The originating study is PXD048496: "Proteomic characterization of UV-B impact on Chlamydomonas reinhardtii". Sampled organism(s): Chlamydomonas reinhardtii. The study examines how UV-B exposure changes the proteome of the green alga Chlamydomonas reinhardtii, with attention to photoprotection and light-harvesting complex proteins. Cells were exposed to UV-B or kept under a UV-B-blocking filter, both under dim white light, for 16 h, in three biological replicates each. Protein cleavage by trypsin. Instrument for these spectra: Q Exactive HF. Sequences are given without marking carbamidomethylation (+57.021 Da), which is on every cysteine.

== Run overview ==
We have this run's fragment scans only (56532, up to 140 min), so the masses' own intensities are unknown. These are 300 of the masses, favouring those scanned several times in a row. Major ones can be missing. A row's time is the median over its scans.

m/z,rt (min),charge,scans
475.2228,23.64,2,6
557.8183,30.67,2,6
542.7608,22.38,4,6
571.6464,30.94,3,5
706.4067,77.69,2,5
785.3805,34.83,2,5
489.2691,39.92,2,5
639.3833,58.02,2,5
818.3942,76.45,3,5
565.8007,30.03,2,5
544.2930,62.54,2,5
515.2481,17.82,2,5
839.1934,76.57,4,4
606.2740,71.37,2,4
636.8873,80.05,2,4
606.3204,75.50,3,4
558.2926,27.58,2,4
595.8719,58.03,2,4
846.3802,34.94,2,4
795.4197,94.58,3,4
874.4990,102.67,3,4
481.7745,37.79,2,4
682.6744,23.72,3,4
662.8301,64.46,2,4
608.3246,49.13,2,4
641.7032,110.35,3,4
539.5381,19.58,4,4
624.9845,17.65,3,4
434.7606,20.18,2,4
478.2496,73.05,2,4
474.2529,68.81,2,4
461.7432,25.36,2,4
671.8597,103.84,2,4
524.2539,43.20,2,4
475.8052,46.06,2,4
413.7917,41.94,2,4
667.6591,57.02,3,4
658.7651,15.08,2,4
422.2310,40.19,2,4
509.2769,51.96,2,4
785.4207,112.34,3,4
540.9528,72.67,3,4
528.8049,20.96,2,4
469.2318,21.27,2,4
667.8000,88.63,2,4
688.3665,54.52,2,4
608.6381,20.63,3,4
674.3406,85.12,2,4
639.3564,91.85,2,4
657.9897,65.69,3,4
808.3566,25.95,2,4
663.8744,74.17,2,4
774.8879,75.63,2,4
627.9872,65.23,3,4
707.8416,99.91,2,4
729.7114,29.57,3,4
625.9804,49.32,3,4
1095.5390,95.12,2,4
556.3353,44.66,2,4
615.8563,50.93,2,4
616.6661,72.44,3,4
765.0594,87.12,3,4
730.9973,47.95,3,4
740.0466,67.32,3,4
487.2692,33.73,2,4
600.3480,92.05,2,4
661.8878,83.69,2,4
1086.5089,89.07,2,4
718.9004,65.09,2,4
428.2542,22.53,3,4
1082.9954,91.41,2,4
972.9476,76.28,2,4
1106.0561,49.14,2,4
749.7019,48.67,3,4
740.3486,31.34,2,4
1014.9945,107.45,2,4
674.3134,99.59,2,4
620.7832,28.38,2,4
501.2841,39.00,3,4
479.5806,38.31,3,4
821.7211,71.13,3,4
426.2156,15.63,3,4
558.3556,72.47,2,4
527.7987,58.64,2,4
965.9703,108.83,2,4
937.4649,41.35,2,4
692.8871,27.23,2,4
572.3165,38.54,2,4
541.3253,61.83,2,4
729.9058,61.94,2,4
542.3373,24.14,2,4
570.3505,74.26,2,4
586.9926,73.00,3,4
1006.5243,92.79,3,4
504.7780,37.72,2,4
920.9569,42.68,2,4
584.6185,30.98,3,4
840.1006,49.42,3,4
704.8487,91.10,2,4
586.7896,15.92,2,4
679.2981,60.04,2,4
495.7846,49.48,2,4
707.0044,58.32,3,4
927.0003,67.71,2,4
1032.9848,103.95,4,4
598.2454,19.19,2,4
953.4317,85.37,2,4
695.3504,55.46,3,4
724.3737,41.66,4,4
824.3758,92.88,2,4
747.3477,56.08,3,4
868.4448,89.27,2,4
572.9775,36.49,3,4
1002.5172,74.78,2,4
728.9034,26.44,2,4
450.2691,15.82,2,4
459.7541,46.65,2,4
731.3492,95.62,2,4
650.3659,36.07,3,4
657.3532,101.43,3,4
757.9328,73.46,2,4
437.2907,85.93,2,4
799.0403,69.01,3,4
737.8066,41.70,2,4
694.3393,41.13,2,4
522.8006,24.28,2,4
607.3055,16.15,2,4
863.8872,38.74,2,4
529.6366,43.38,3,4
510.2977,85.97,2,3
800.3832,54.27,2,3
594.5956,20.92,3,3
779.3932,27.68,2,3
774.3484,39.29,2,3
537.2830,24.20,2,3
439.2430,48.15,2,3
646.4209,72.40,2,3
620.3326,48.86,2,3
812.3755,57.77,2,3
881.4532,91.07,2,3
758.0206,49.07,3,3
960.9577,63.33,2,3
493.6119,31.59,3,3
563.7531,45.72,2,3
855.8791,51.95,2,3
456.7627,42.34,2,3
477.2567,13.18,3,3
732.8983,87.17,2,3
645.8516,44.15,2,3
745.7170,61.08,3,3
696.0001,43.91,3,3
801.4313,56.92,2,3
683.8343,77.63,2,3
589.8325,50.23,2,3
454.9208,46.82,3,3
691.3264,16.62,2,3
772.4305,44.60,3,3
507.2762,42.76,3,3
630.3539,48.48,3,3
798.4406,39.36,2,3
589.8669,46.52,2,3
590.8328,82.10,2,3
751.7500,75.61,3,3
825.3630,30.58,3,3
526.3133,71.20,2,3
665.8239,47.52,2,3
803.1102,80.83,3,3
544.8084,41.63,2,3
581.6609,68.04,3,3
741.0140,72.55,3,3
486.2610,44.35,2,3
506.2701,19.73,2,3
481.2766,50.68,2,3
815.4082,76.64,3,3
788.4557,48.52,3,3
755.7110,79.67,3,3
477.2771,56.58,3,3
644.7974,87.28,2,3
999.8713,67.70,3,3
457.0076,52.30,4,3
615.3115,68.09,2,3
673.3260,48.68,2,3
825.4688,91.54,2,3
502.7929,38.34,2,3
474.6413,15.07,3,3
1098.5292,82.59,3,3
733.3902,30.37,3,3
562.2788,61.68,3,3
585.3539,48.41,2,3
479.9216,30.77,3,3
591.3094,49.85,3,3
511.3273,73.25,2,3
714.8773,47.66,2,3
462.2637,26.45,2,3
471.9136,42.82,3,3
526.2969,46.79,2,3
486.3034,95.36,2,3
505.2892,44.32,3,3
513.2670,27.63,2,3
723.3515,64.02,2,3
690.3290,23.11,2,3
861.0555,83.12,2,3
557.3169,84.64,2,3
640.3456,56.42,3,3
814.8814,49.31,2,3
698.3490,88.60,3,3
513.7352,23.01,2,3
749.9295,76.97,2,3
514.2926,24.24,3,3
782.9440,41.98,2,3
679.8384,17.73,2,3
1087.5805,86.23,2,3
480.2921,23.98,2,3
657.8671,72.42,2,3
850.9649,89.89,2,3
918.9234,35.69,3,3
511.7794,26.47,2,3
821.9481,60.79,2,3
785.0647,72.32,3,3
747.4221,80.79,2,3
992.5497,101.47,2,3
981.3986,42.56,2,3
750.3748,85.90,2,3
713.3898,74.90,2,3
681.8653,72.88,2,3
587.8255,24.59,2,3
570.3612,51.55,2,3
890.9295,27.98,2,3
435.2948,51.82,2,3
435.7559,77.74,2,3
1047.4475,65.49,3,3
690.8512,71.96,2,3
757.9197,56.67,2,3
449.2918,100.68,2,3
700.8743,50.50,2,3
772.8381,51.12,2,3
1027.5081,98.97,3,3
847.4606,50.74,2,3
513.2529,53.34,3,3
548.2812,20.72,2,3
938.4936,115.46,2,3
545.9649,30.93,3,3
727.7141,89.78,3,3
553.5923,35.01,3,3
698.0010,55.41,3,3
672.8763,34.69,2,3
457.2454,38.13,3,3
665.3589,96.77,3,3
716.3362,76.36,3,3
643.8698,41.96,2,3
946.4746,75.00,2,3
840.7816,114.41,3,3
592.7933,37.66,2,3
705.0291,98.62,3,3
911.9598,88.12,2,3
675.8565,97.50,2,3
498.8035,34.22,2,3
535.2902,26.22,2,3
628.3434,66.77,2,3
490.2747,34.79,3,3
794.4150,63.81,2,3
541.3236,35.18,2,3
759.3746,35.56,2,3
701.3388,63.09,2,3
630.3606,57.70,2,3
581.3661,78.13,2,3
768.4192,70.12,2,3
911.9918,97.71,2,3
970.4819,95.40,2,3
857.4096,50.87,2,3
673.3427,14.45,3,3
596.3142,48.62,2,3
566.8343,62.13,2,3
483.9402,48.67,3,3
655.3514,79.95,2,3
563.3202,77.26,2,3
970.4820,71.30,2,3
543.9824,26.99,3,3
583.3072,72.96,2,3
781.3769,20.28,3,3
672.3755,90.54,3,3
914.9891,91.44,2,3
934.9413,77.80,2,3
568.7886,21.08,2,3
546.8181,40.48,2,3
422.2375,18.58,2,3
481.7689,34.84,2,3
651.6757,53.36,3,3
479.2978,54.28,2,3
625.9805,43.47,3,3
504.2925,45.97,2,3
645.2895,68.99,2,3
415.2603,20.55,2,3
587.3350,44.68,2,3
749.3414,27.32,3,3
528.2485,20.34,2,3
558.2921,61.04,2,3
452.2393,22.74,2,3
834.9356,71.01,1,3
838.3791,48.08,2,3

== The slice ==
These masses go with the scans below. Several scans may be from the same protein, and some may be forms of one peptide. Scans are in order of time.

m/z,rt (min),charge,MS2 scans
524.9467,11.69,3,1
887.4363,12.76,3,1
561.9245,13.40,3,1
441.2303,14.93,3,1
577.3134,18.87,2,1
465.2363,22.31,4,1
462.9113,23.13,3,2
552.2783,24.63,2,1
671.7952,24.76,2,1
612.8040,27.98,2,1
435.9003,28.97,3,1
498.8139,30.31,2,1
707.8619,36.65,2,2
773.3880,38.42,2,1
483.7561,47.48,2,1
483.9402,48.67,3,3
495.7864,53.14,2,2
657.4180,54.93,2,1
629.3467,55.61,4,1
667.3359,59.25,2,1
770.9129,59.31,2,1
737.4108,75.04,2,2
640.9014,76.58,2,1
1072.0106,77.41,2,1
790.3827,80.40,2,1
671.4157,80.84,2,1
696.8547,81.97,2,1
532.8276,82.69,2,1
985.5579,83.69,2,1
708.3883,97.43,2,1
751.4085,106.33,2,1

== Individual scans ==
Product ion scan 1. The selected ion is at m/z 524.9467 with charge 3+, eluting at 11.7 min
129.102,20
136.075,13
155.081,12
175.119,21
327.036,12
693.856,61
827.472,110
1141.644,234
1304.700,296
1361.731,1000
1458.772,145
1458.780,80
Likeliest peptide: GGPGYSARPENALKR (90%)
Protein: Eukaryotic translation initiation factor 3 subunit A (CHLRE_13g564250v5, A0A2K3CZ51)
Peak annotations: y12 = 1361.731, y11 = 1304.700, y10 = 1141.644, y7 = 827.472, y13 = 1458.780, y1 = 175.119, Y immonium = 136.075, internal GP = 155.081

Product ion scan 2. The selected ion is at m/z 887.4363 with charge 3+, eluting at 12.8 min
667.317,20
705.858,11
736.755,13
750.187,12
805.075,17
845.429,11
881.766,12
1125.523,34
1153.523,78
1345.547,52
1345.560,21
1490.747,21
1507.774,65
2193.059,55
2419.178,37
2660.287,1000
Likeliest peptide: [+27.9949]-GRPEGAAPSSGSAPPPASGGGGAYRPPAR (40%); alternatively other (60%)
Protein: Eukaryotic translation initiation factor 3 subunit A (CHLRE_13g564250v5, A0A2K3CZ51), if the peptide is right
Peak annotations: precursor = 2660.287, b13 = 1153.523, y16 = 1507.774, y25 = 2193.059, y27 = 2419.178, a13 = 1125.523, y16-NH3 = 1490.747, b7 = 667.317, precursor-NH3 3+ = 881.766, y15 2+ = 705.858

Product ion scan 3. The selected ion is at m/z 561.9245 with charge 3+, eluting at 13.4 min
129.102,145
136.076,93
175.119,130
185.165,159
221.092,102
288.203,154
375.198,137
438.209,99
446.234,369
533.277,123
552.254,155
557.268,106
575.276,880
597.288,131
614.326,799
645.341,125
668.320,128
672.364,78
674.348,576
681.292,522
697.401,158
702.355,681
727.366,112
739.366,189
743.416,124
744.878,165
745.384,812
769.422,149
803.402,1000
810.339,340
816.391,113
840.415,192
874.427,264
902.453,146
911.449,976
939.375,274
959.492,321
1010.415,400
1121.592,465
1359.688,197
Likeliest peptide: SHGGVNEEEAVEAAER (99%)
Protein: Uridine kinase (CHLRE_16g681850v5, A0A2K3CV13)
Peak annotations: y5 = 575.276, y7 = 745.384, y6 = 674.348, b7 = 681.292, b10 = 1010.415, y4 = 446.234, b8 = 810.339, b9 = 939.375, y8 = 874.427, b6 = 552.254, y3 = 375.198, y1 = 175.119, y7-H2O = 727.366, y5-H2O = 557.268, b5 = 438.209

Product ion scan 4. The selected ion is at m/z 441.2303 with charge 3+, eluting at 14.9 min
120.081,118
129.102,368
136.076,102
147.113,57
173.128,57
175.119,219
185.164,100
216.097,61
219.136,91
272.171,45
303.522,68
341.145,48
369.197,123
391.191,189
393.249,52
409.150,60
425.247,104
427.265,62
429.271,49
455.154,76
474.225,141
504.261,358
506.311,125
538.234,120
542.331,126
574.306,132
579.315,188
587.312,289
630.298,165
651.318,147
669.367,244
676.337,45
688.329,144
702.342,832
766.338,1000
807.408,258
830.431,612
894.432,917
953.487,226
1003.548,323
Likeliest peptide: NTVIKDLM[+15.9949]SER (99%)
Protein: Eukaryotic translation initiation factor 3 subunit A (CHLRE_13g564250v5, A0A2K3CZ51)
Peak annotations: y6 = 766.338, y7 = 894.432, y6-CH4SO = 702.342, y7-CH4SO = 830.431, y8 2+ = 504.261, y5-CH4SO = 587.312, y1 = 175.119, y3 = 391.191, y5 = 651.318, y4 = 538.234, b2 = 216.097

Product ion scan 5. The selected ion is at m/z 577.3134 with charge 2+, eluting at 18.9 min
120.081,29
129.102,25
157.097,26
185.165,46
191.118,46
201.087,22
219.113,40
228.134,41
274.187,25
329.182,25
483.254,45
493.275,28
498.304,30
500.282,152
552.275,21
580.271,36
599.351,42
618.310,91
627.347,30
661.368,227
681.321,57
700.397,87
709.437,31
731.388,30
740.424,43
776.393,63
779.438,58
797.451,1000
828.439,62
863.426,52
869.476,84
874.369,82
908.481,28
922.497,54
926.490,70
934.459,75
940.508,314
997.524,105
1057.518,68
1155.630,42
Likeliest peptide: GVAEPTVPEVR (99%)
Protein: Photosystem II reaction center Psb28 protein (CHLRE_10g440450v5, A8III5)
Peak annotations: y7 = 797.451, y4 = 500.282, y9 = 997.524, y6 = 700.397, y8 = 926.490, y7-H2O = 779.438, y4-NH3 = 483.254, y5 = 599.351, b3 = 228.134, y8-H2O = 908.481, b2 = 157.097, a2 = 129.102, y2 = 274.187, internal AE = 201.087
Likely also present: VIAEIEHTLK (2+, m/z 576.84): y4 = 498.304, y5 = 627.347, y6 = 740.424, y7 = 869.476, y8 = 940.508

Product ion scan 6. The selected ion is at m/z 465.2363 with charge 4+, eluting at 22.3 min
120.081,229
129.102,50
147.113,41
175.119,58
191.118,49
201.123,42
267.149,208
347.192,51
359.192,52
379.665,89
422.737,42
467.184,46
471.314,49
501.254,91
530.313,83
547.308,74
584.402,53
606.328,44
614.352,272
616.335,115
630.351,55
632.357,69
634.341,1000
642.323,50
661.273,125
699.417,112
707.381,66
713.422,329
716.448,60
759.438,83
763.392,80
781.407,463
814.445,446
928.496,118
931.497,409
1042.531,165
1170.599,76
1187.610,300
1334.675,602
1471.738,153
Likeliest peptide: N[+0.9840]GTLHFGAQSVEADRVR (70%); alternatively other (30%)
Protein: Eukaryotic translation initiation factor 3 subunit A (CHLRE_13g564250v5, A0A2K3CZ51), if the peptide is right
Peak annotations: y12 = 1334.675, y8 = 931.497, y11 = 1187.610, F immonium = 120.081, y9-NH3 = 1042.531, y13 = 1471.738, y11-NH3 = 1170.599, y1 = 175.119, y7 2+ = 422.737

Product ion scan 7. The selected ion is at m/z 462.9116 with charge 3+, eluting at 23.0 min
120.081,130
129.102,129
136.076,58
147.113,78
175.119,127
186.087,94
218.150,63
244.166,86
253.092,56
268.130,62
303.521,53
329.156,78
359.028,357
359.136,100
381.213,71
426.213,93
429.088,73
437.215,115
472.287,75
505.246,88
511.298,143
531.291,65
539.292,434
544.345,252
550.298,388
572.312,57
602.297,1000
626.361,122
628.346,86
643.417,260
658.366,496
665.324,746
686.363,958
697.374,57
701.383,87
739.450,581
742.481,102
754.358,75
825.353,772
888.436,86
Likeliest peptide: GRDPLFVPCTPK (99%)
Protein: Uncharacterized protein (CHLRE_03g182450v5, A8JH65)
Peak annotations: y5 = 602.297, b6 = 686.363, a6 = 658.366, b5 = 539.292, a5 = 511.298, F immonium = 120.081, y1-H2O = 129.102, internal PCT = 359.136, b4 = 426.213, y4 = 505.246, y2 = 244.166, b3 = 329.156, y1 = 147.113

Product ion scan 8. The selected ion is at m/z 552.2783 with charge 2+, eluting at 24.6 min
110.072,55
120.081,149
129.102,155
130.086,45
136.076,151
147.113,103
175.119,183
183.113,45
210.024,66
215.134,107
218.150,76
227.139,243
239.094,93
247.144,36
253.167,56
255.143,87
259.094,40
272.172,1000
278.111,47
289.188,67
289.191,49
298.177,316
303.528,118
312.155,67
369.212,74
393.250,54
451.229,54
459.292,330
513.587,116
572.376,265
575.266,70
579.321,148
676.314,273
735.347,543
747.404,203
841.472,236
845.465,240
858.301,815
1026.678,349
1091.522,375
Likeliest peptide: [+27.9949]-VVAAYNADPR (85%); alternatively other (15%)
Protein: Uncharacterized protein (CHLRE_03g182450v5, A8JH65)
Peak annotations: y2 = 272.172, y6 = 735.347, b3 = 298.177, b2 = 227.139, y1 = 175.119, Y immonium = 136.076, y2-NH3 = 255.143, b4 = 369.212

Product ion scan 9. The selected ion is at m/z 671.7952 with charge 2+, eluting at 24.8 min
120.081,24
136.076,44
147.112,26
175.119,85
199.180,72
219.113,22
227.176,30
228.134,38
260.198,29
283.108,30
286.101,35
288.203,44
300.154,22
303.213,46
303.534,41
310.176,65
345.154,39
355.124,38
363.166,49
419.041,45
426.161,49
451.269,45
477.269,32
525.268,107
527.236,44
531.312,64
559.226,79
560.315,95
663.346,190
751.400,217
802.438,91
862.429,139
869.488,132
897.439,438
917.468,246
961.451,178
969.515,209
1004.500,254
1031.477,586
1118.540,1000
Likeliest peptide: no reliable match

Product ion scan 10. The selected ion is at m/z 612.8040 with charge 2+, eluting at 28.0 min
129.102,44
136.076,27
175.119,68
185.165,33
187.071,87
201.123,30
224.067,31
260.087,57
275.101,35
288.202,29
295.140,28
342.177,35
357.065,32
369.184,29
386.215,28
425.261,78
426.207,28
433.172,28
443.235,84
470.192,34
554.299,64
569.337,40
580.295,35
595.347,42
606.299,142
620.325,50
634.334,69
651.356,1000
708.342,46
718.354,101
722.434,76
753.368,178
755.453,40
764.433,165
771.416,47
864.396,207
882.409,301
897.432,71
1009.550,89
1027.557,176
Likeliest peptide: [-17.0265]-QYGELPEHIR (99%)
Protein: Uncharacterized protein (CHLRE_02g103550v5, A8I4H4)
Peak annotations: y5 = 651.356, y6 = 764.433, internal GE = 187.071, y3 = 425.261, y5-NH3 = 634.334, y1 = 175.119, y4 = 554.299, b2 = 275.101, y2 = 288.202, Y immonium = 136.076

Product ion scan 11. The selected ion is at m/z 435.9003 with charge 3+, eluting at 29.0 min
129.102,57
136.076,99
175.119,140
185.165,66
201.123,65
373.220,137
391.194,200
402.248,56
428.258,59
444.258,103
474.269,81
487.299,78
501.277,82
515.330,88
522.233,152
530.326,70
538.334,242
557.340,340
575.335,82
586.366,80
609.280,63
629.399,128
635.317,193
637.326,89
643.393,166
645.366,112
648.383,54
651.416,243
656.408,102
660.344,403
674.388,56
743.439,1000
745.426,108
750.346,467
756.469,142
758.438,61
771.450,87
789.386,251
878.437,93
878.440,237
Against scan 4, the neutral mass is about 15.99 Da lighter. Recurring here: scan 4's y1 and y3. Shifted by that mass: scan 4's y4 to 522.233, y5 to 635.317, y6 to 750.346, y7 to 878.440.
Likeliest peptide: NTVIKDLMSER (99%)
Protein: Eukaryotic translation initiation factor 3 subunit A (CHLRE_13g564250v5, A0A2K3CZ51)
Peak annotations: y6 = 750.346, b5-H2O = 538.334, y7 = 878.440, y3 = 391.194, y5 = 635.317, y4 = 522.233, y1 = 175.119
Likely also present: KALPGALVLAPTR (3+, m/z 436.28): y3 = 373.220, y4 = 444.258, y5 = 557.340, b7 = 651.416, y6 = 656.408

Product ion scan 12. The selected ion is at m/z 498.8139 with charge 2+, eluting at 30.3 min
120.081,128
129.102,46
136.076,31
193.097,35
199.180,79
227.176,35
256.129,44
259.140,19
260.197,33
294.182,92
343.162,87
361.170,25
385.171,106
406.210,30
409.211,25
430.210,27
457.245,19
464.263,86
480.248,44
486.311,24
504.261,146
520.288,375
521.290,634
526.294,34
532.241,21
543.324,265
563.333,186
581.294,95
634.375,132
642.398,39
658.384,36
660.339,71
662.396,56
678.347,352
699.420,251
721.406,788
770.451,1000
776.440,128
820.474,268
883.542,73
Likeliest peptide: LLAGVGPTLR (99%)
Protein: Splicing factor 3B subunit 3 (CHLRE_08g372800v5, A0A2K3DHC5)
Peak annotations: y8 = 770.451, y5 = 543.324, y7 = 699.420, a2 = 199.180, y9 = 883.542, internal GPT = 256.129, y6 = 642.398, b2 = 227.176, y5-NH3 = 526.294, y4 = 486.311

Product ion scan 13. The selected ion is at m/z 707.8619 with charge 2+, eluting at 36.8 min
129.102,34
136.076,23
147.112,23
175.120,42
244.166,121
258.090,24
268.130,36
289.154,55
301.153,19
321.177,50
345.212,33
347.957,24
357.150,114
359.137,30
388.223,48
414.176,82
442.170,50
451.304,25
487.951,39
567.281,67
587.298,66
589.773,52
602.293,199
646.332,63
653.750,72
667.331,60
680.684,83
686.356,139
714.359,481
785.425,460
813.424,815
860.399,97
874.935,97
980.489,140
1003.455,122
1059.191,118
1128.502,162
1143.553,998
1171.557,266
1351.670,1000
Likeliest peptide: [+27.9949]-GRDPLFVPCTPK (45%); alternatively other (55%)
Protein: Uncharacterized protein (CHLRE_03g182450v5, A8JH65), if the peptide is right
Peak annotations: a10 = 1143.553, b7 = 813.424, b6 = 714.359, a7 = 785.425, b10 = 1171.557, y5 = 602.293, a6 = 686.356, y2 = 244.166, b3 = 357.150, b5 = 567.281, y10 2+ = 587.298, y1-H2O = 129.102, y3 = 345.212, internal PCT = 359.137, y1 = 147.112

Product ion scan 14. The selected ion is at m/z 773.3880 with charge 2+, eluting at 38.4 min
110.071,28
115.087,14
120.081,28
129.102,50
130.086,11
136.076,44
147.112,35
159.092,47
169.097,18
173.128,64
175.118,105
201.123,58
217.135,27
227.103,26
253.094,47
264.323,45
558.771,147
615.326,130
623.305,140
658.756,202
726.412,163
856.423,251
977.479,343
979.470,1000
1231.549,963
Likeliest peptide: SIIDHGINCFVNR selected as M+1 (99%)
Protein: CCT-beta (CHLRE_09g416750v5, A0A2K3DG23)
Peak annotations: y8 = 979.470, y10 = 1231.549, y9 2+ = 558.771, b6 = 623.305, y1 = 175.118, a2 = 173.128, b2 = 201.123, internal DH = 253.094, H immonium = 110.071, F immonium = 120.081

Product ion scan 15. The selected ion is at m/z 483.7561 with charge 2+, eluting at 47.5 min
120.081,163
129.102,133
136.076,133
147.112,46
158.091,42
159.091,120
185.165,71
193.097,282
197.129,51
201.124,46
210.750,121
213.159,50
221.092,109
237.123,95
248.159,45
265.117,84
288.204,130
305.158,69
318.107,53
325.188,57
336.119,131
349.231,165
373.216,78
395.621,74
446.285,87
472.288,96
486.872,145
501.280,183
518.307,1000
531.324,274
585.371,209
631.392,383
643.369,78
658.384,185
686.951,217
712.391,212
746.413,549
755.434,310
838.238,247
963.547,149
Likeliest peptide: GYDLPVFR (90%)
Protein: Thiol methyltransferase 2 (CHLRE_04g215600v5, A0A2K3DTR3)
Peak annotations: y4 = 518.307, y6 = 746.413, y5 = 631.392, a2 = 193.097, y4-NH3 = 501.280, F immonium = 120.081, Y immonium = 136.076, b3 = 336.119, b2 = 221.092, y2-NH3 = 305.158, b3-H2O = 318.107, internal PV = 197.129, y1-NH3 = 158.091

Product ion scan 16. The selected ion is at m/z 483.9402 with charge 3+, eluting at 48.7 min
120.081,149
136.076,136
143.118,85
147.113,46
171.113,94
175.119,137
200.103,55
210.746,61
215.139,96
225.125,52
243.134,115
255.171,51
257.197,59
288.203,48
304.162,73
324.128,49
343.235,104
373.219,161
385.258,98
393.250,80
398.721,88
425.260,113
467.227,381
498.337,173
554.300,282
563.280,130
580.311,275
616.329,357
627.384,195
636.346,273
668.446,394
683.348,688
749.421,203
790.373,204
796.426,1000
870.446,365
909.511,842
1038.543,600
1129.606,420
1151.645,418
Likeliest peptide: VAQLELLEEHIR (99%)
Protein: Uncharacterized protein (CHLRE_01g025500v5, A0A2K3E6E2)
Peak annotations: y6 = 796.426, y7 = 909.511, y5 = 683.348, y8 = 1038.543, y9 = 1151.645, y4 = 554.300, y1 = 175.119, internal LE = 243.134, y3 = 425.260, internal LE-CO = 215.139, b2 = 171.113, y6 2+ = 398.721, a2 = 143.118, internal AQ = 200.103, internal LE-H2O = 225.125, y2 = 288.203

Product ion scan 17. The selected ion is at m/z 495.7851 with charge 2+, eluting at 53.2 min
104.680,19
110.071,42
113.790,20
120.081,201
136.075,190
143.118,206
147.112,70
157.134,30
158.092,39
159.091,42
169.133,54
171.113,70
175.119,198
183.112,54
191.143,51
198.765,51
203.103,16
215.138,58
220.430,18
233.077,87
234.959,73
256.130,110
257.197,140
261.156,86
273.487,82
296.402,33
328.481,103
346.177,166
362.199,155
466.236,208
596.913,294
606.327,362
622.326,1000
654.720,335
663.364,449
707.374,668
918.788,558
Likeliest peptide: GLLTMLTNK (99%)
Protein: Ysc84 actin-binding domain-containing protein (CHLRE_03g156250v5, A0A2K3DW14)
Peak annotations: y6 = 707.374, y5 = 606.327, a2 = 143.118, internal LTM = 346.177, y3 = 362.199, y2 = 261.156, y1 = 147.112, b2 = 171.113

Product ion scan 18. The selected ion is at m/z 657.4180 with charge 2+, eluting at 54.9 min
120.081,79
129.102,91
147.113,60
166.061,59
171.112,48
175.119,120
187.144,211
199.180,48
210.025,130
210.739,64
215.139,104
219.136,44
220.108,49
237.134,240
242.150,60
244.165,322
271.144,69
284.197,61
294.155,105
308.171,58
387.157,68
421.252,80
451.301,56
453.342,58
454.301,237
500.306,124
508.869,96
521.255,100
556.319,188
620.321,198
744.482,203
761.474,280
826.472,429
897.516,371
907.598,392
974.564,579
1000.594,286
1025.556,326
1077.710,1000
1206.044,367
Likeliest peptide: VHGILVQLPLPK (99%)
Protein: Uncharacterized protein (CHLRE_03g182450v5, A8JH65)
Peak annotations: y10 = 1077.710, y8 = 907.598, y2 = 244.165, b2 = 237.134, y4 = 454.301, b3 = 294.155, y1-H2O = 129.102, internal HGIL = 421.252, internal GIL = 284.197, y1 = 147.113, internal HGI = 308.171

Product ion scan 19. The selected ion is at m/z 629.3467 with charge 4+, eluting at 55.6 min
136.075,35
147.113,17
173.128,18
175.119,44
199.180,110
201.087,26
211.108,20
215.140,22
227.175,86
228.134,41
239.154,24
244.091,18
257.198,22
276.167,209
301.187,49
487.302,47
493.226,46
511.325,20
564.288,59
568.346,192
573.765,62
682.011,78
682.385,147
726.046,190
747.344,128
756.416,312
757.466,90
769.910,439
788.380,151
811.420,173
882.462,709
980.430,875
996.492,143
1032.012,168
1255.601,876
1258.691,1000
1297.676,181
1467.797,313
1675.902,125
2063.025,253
Likeliest peptide: LLIIAEADHAAVPLAEREDLQAR (90%)
Protein: Splicing factor 3B subunit 3 (CHLRE_08g372800v5, A0A2K3DHC5)
Peak annotations: y14 2+ = 769.910, y13 = 1467.797, y11 = 1297.676, y15 = 1675.902, a2 = 199.180, b2 = 227.175, y4 = 487.302, y1 = 175.119

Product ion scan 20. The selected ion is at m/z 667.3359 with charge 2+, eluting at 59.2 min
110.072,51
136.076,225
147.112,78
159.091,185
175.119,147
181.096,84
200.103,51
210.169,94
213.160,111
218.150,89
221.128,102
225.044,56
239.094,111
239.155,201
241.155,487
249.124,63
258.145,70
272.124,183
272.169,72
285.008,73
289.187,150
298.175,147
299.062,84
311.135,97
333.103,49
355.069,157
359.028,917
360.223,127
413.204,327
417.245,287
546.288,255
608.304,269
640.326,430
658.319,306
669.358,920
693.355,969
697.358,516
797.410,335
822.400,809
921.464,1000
Likeliest peptide: [+27.9949]-LVGDVEFEGAAAK (85%); alternatively other (15%)
Protein: Uncharacterized protein (CHLRE_03g182450v5, A8JH65)
Peak annotations: y9 = 921.464, y7 = 693.355, y8 = 822.400, b2 = 241.155, b4 = 413.204, y5 = 417.245, y6 = 546.288, internal VGD = 272.124, y3 = 289.187, b3 = 298.175, y4 = 360.223, a2 = 213.160, y2 = 218.150, y1 = 147.112, internal GAA = 200.103

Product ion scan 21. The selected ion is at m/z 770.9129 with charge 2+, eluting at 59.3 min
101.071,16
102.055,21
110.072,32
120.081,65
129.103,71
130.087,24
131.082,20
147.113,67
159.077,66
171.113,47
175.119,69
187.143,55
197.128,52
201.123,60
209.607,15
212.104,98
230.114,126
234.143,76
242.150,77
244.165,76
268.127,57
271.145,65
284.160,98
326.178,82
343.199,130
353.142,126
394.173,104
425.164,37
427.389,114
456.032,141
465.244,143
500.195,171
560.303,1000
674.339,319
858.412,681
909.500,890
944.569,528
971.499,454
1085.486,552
Likeliest peptide: SAALQVLHDVICSK (99%)
Protein: Eukaryotic translation initiation factor 3 subunit A (CHLRE_13g564250v5, A0A2K3CZ51)
Peak annotations: y7 = 858.412, y8 = 971.499, internal VLHD = 465.244, b4 = 343.199, b3 = 230.114, y3 = 394.173, b3-H2O = 212.104, y2 = 234.143, y1-H2O = 129.103, y1 = 147.113, b2 = 159.077, H immonium = 110.072, y1-NH3 = 130.087, a2 = 131.082, Q immonium = 101.071

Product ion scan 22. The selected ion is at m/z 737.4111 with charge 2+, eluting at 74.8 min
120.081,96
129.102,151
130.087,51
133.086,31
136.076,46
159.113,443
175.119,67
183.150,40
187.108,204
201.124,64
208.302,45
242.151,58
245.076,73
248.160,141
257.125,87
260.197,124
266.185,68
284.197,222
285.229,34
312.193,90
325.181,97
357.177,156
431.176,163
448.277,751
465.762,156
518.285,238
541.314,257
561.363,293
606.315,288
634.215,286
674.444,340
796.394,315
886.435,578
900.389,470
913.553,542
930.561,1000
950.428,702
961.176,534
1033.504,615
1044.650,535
Likeliest peptide: SVEDIQQLISLTK (99%)
Protein: Eukaryotic translation initiation factor 3 subunit A (CHLRE_13g564250v5, A0A2K3CZ51)
Peak annotations: y8 = 930.561, y4 = 448.277, a2 = 159.113, y6 = 674.444, y5 = 561.363, b2 = 187.108, b4 = 431.176, internal DIQ = 357.177, y1-H2O = 129.102, y2 = 248.160, y1-NH3 = 130.087

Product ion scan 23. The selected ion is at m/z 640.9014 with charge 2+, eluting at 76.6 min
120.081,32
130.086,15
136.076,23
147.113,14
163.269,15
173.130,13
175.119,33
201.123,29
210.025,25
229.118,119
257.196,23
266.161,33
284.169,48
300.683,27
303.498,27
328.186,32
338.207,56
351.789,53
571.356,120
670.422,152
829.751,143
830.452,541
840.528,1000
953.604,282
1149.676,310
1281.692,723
Likeliest peptide: VEVLGLVPSIVR (99%)
Protein: AMP-dependent synthetase/ligase domain-containing protein (CHLRE_17g726700v5, A0A2K3CQN8)
Peak annotations: y8 = 840.528, y9 = 953.604, y6 = 670.422, y5 = 571.356, b2 = 229.118, y1 = 175.119, b3 = 328.186, a2 = 201.123

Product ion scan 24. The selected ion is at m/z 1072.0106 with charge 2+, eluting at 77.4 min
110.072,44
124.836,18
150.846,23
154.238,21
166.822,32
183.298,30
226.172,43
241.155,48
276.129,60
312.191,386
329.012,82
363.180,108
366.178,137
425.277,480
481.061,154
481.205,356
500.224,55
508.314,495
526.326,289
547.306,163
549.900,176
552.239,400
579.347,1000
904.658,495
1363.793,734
Likeliest peptide: no confident match

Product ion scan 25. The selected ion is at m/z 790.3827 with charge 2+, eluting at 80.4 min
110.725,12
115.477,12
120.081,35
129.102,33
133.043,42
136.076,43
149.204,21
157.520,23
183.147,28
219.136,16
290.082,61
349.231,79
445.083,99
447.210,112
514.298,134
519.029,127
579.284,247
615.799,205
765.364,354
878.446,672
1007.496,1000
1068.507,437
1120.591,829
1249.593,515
Likeliest peptide: VACELELWGEAFR (90%)
Protein: Eukaryotic translation initiation factor 3 subunit A (CHLRE_13g564250v5, A0A2K3CZ51)
Peak annotations: y8 = 1007.496, y9 = 1120.591, y7 = 878.446, y6 = 765.364, y5 = 579.284, internal CE = 290.082, C(cam) immonium = 133.043, F immonium = 120.081

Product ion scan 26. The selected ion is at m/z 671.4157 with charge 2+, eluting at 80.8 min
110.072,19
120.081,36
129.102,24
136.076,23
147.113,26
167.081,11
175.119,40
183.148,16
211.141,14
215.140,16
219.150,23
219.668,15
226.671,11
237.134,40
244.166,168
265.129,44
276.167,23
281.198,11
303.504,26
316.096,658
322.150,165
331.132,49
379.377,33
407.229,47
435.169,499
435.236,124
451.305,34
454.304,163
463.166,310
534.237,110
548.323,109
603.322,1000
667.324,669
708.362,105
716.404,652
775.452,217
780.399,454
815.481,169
Relative to scan 18, this peptide measures about 28.00 Da heavier. Shared peaks include that scan's y1, y2 and y4. Shifted by that mass: that scan's b2 to 265.129, b3 to 322.150.
Likeliest peptide: [+27.9949]-VHGILVQLPLPK (80%); alternatively other (20%)
Protein: Uncharacterized protein (CHLRE_03g182450v5, A8JH65), if the peptide is right
Peak annotations: b7 = 775.452, y2 = 244.166, b3 = 322.150, y4 = 454.304, b4 = 435.236, b5 = 548.323, b2 = 265.129, a2 = 237.134, y1 = 147.113, y1-H2O = 129.102, H immonium = 110.072

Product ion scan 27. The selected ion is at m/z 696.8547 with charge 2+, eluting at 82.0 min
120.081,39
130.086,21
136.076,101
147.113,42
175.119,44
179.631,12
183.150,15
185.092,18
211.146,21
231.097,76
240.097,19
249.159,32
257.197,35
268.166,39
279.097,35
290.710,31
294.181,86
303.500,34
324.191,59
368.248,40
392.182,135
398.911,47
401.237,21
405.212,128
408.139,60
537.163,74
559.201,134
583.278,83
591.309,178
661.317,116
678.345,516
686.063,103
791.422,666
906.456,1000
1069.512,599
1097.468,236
Likeliest peptide: [-17.0265]-QVLYDLSSSLER (99%)
Protein: Uncharacterized protein (CHLRE_01g019200v5, A0A2K3E5Y2)
Peak annotations: y8 = 906.456, y7 = 791.422, y9 = 1069.512, y6 = 678.345, y5 = 591.309, internal LYD = 392.182, y6-NH3 = 661.317, Y immonium = 136.076, b3 = 324.191, y1 = 175.119, internal YD = 279.097

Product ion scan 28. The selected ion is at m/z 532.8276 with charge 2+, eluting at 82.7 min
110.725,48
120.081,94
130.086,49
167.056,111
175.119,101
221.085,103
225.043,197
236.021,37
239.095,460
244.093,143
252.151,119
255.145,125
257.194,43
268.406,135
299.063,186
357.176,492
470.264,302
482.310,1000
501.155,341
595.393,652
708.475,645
Likeliest peptide: [+27.9949]-TNLLLPLPR (90%)
Protein: Uncharacterized protein (CHLRE_09g401701v5, A0A2K3DF22)
Peak annotations: y4 = 482.310, y5 = 595.393, y6 = 708.475, b3 = 357.176, b4 = 470.264, b2 = 244.093, y2-NH3 = 255.145, y1 = 175.119

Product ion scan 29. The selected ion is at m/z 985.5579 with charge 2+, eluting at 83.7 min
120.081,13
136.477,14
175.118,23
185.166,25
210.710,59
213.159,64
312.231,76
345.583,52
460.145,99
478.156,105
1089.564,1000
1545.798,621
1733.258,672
Likeliest peptide: VLVLGATNLPYNLDQAIR (90%)
Protein: Uncharacterized protein (CHLRE_02g079300v5, A8IAJ1)
Peak annotations: y9 = 1089.564, y14 = 1545.798, b3 = 312.231, b2 = 213.159, a2 = 185.166, y1 = 175.118

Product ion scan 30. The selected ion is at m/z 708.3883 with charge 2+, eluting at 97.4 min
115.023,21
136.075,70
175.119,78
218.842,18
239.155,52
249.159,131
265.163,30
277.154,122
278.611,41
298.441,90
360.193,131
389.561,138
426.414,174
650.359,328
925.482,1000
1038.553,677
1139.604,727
Likeliest peptide: LYTIFQTIFNR (99%)
Protein: Uncharacterized protein (CHLRE_04g225400v5, A0A2K3DUJ3)
Peak annotations: y7 = 925.482, y9 = 1139.604, y8 = 1038.553, y5 = 650.359, b3-H2O = 360.193, a2 = 249.159, b2 = 277.154, y1 = 175.119, Y immonium = 136.075

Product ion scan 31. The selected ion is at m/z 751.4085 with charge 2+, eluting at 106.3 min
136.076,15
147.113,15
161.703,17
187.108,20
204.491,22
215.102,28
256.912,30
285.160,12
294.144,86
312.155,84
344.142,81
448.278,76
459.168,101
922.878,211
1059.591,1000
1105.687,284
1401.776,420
Likeliest peptide: [+27.9949]-SVEDIQQLISLTK (40%); alternatively other (60%)
Protein: Eukaryotic translation initiation factor 3 subunit A (CHLRE_13g564250v5, A0A2K3CZ51), if the peptide is right
Peak annotations: b4 = 459.168, b3 = 344.142, y4 = 448.278, b2 = 215.102, a2 = 187.108, y1 = 147.113

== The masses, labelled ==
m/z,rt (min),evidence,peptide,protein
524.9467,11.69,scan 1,GGPGYSARPENALKR,Eukaryotic translation initiation factor 3 subunit A (A0A2K3CZ51)
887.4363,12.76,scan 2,[+27.9949]-GRPEGAAPSSGSAPPPASGGGGAYRPPAR (only a guess),"Eukaryotic translation initiation factor 3 subunit A (A0A2K3CZ51), if the peptide is right"
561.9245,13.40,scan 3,SHGGVNEEEAVEAAER,Uridine kinase (A0A2K3CV13)
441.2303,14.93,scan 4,NTVIKDLM[+15.9949]SER,Eukaryotic translation initiation factor 3 subunit A (A0A2K3CZ51)
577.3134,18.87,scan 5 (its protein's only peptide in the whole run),GVAEPTVPEVR,Photosystem II reaction center Psb28 protein (A8III5) (rests on one peptide)
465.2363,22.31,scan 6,N[+0.9840]GTLHFGAQSVEADRVR (uncertain),"Eukaryotic translation initiation factor 3 subunit A (A0A2K3CZ51), if the peptide is right"
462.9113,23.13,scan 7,GRDPLFVPCTPK,Uncharacterized protein (A8JH65)
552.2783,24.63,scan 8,[+27.9949]-VVAAYNADPR,Uncharacterized protein (A8JH65)
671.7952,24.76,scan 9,unassigned,-
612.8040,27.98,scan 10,[-17.0265]-QYGELPEHIR,Uncharacterized protein (A8I4H4)
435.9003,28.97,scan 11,NTVIKDLMSER,Eukaryotic translation initiation factor 3 subunit A (A0A2K3CZ51)
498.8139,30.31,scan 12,LLAGVGPTLR,Splicing factor 3B subunit 3 (A0A2K3DHC5)
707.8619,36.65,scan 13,[+27.9949]-GRDPLFVPCTPK (only a guess),"Uncharacterized protein (A8JH65), if the peptide is right"
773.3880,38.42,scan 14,SIIDHGINCFVNR selected as M+1,CCT-beta (A0A2K3DG23)
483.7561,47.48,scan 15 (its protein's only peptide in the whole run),GYDLPVFR,Thiol methyltransferase 2 (A0A2K3DTR3) (rests on one peptide)
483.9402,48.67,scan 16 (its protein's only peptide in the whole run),VAQLELLEEHIR,Uncharacterized protein (A0A2K3E6E2) (rests on one peptide)
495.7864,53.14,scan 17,GLLTMLTNK,Ysc84 actin-binding domain-containing protein (A0A2K3DW14)
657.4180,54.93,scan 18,VHGILVQLPLPK,Uncharacterized protein (A8JH65)
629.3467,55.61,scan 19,LLIIAEADHAAVPLAEREDLQAR,Splicing factor 3B subunit 3 (A0A2K3DHC5)
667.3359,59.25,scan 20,[+27.9949]-LVGDVEFEGAAAK,Uncharacterized protein (A8JH65)
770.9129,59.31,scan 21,SAALQVLHDVICSK,Eukaryotic translation initiation factor 3 subunit A (A0A2K3CZ51)
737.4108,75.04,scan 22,SVEDIQQLISLTK,Eukaryotic translation initiation factor 3 subunit A (A0A2K3CZ51)
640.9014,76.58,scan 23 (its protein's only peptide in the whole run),VEVLGLVPSIVR,AMP-dependent synthetase/ligase domain-containing protein (A0A2K3CQN8) (rests on one peptide)
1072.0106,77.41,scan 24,unassigned,-
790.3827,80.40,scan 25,VACELELWGEAFR,Eukaryotic translation initiation factor 3 subunit A (A0A2K3CZ51)
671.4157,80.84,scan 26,[+27.9949]-VHGILVQLPLPK (uncertain),"Uncharacterized protein (A8JH65), if the peptide is right"
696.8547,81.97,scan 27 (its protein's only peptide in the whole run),[-17.0265]-QVLYDLSSSLER,Uncharacterized protein (A0A2K3E5Y2) (rests on one peptide)
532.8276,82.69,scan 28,[+27.9949]-TNLLLPLPR,Uncharacterized protein (A0A2K3DF22)
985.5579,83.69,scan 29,VLVLGATNLPYNLDQAIR,Uncharacterized protein (A8IAJ1)
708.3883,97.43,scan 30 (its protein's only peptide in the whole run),LYTIFQTIFNR,Uncharacterized protein (A0A2K3DUJ3) (rests on one peptide)
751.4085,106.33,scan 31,[+27.9949]-SVEDIQQLISLTK (only a guess),"Eukaryotic translation initiation factor 3 subunit A (A0A2K3CZ51), if the peptide is right"

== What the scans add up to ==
- Scans 1, 4, 11, 21, 22 and 25: 5 peptides of Eukaryotic translation initiation factor 3 subunit A (CHLRE_13g564250v5, A0A2K3CZ51). These scans cover residues 7-21, 32-45, 243-268 and 668-678 of its 1033 residues. Scans 2, 6 and 31 may belong here too.
- Scans 7, 8, 18 and 20: 4 peptides of Uncharacterized protein (CHLRE_03g182450v5, A8JH65). These scans cover residues 124-145, 177-188 and 290-302 of its 340 residues. Scans 13 and 26 may belong here too.
- Scans 12 and 19: 2 peptides of Splicing factor 3B subunit 3 (CHLRE_08g372800v5, A0A2K3DHC5). These scans cover residues 790-812 and 957-966 of its 1214 residues.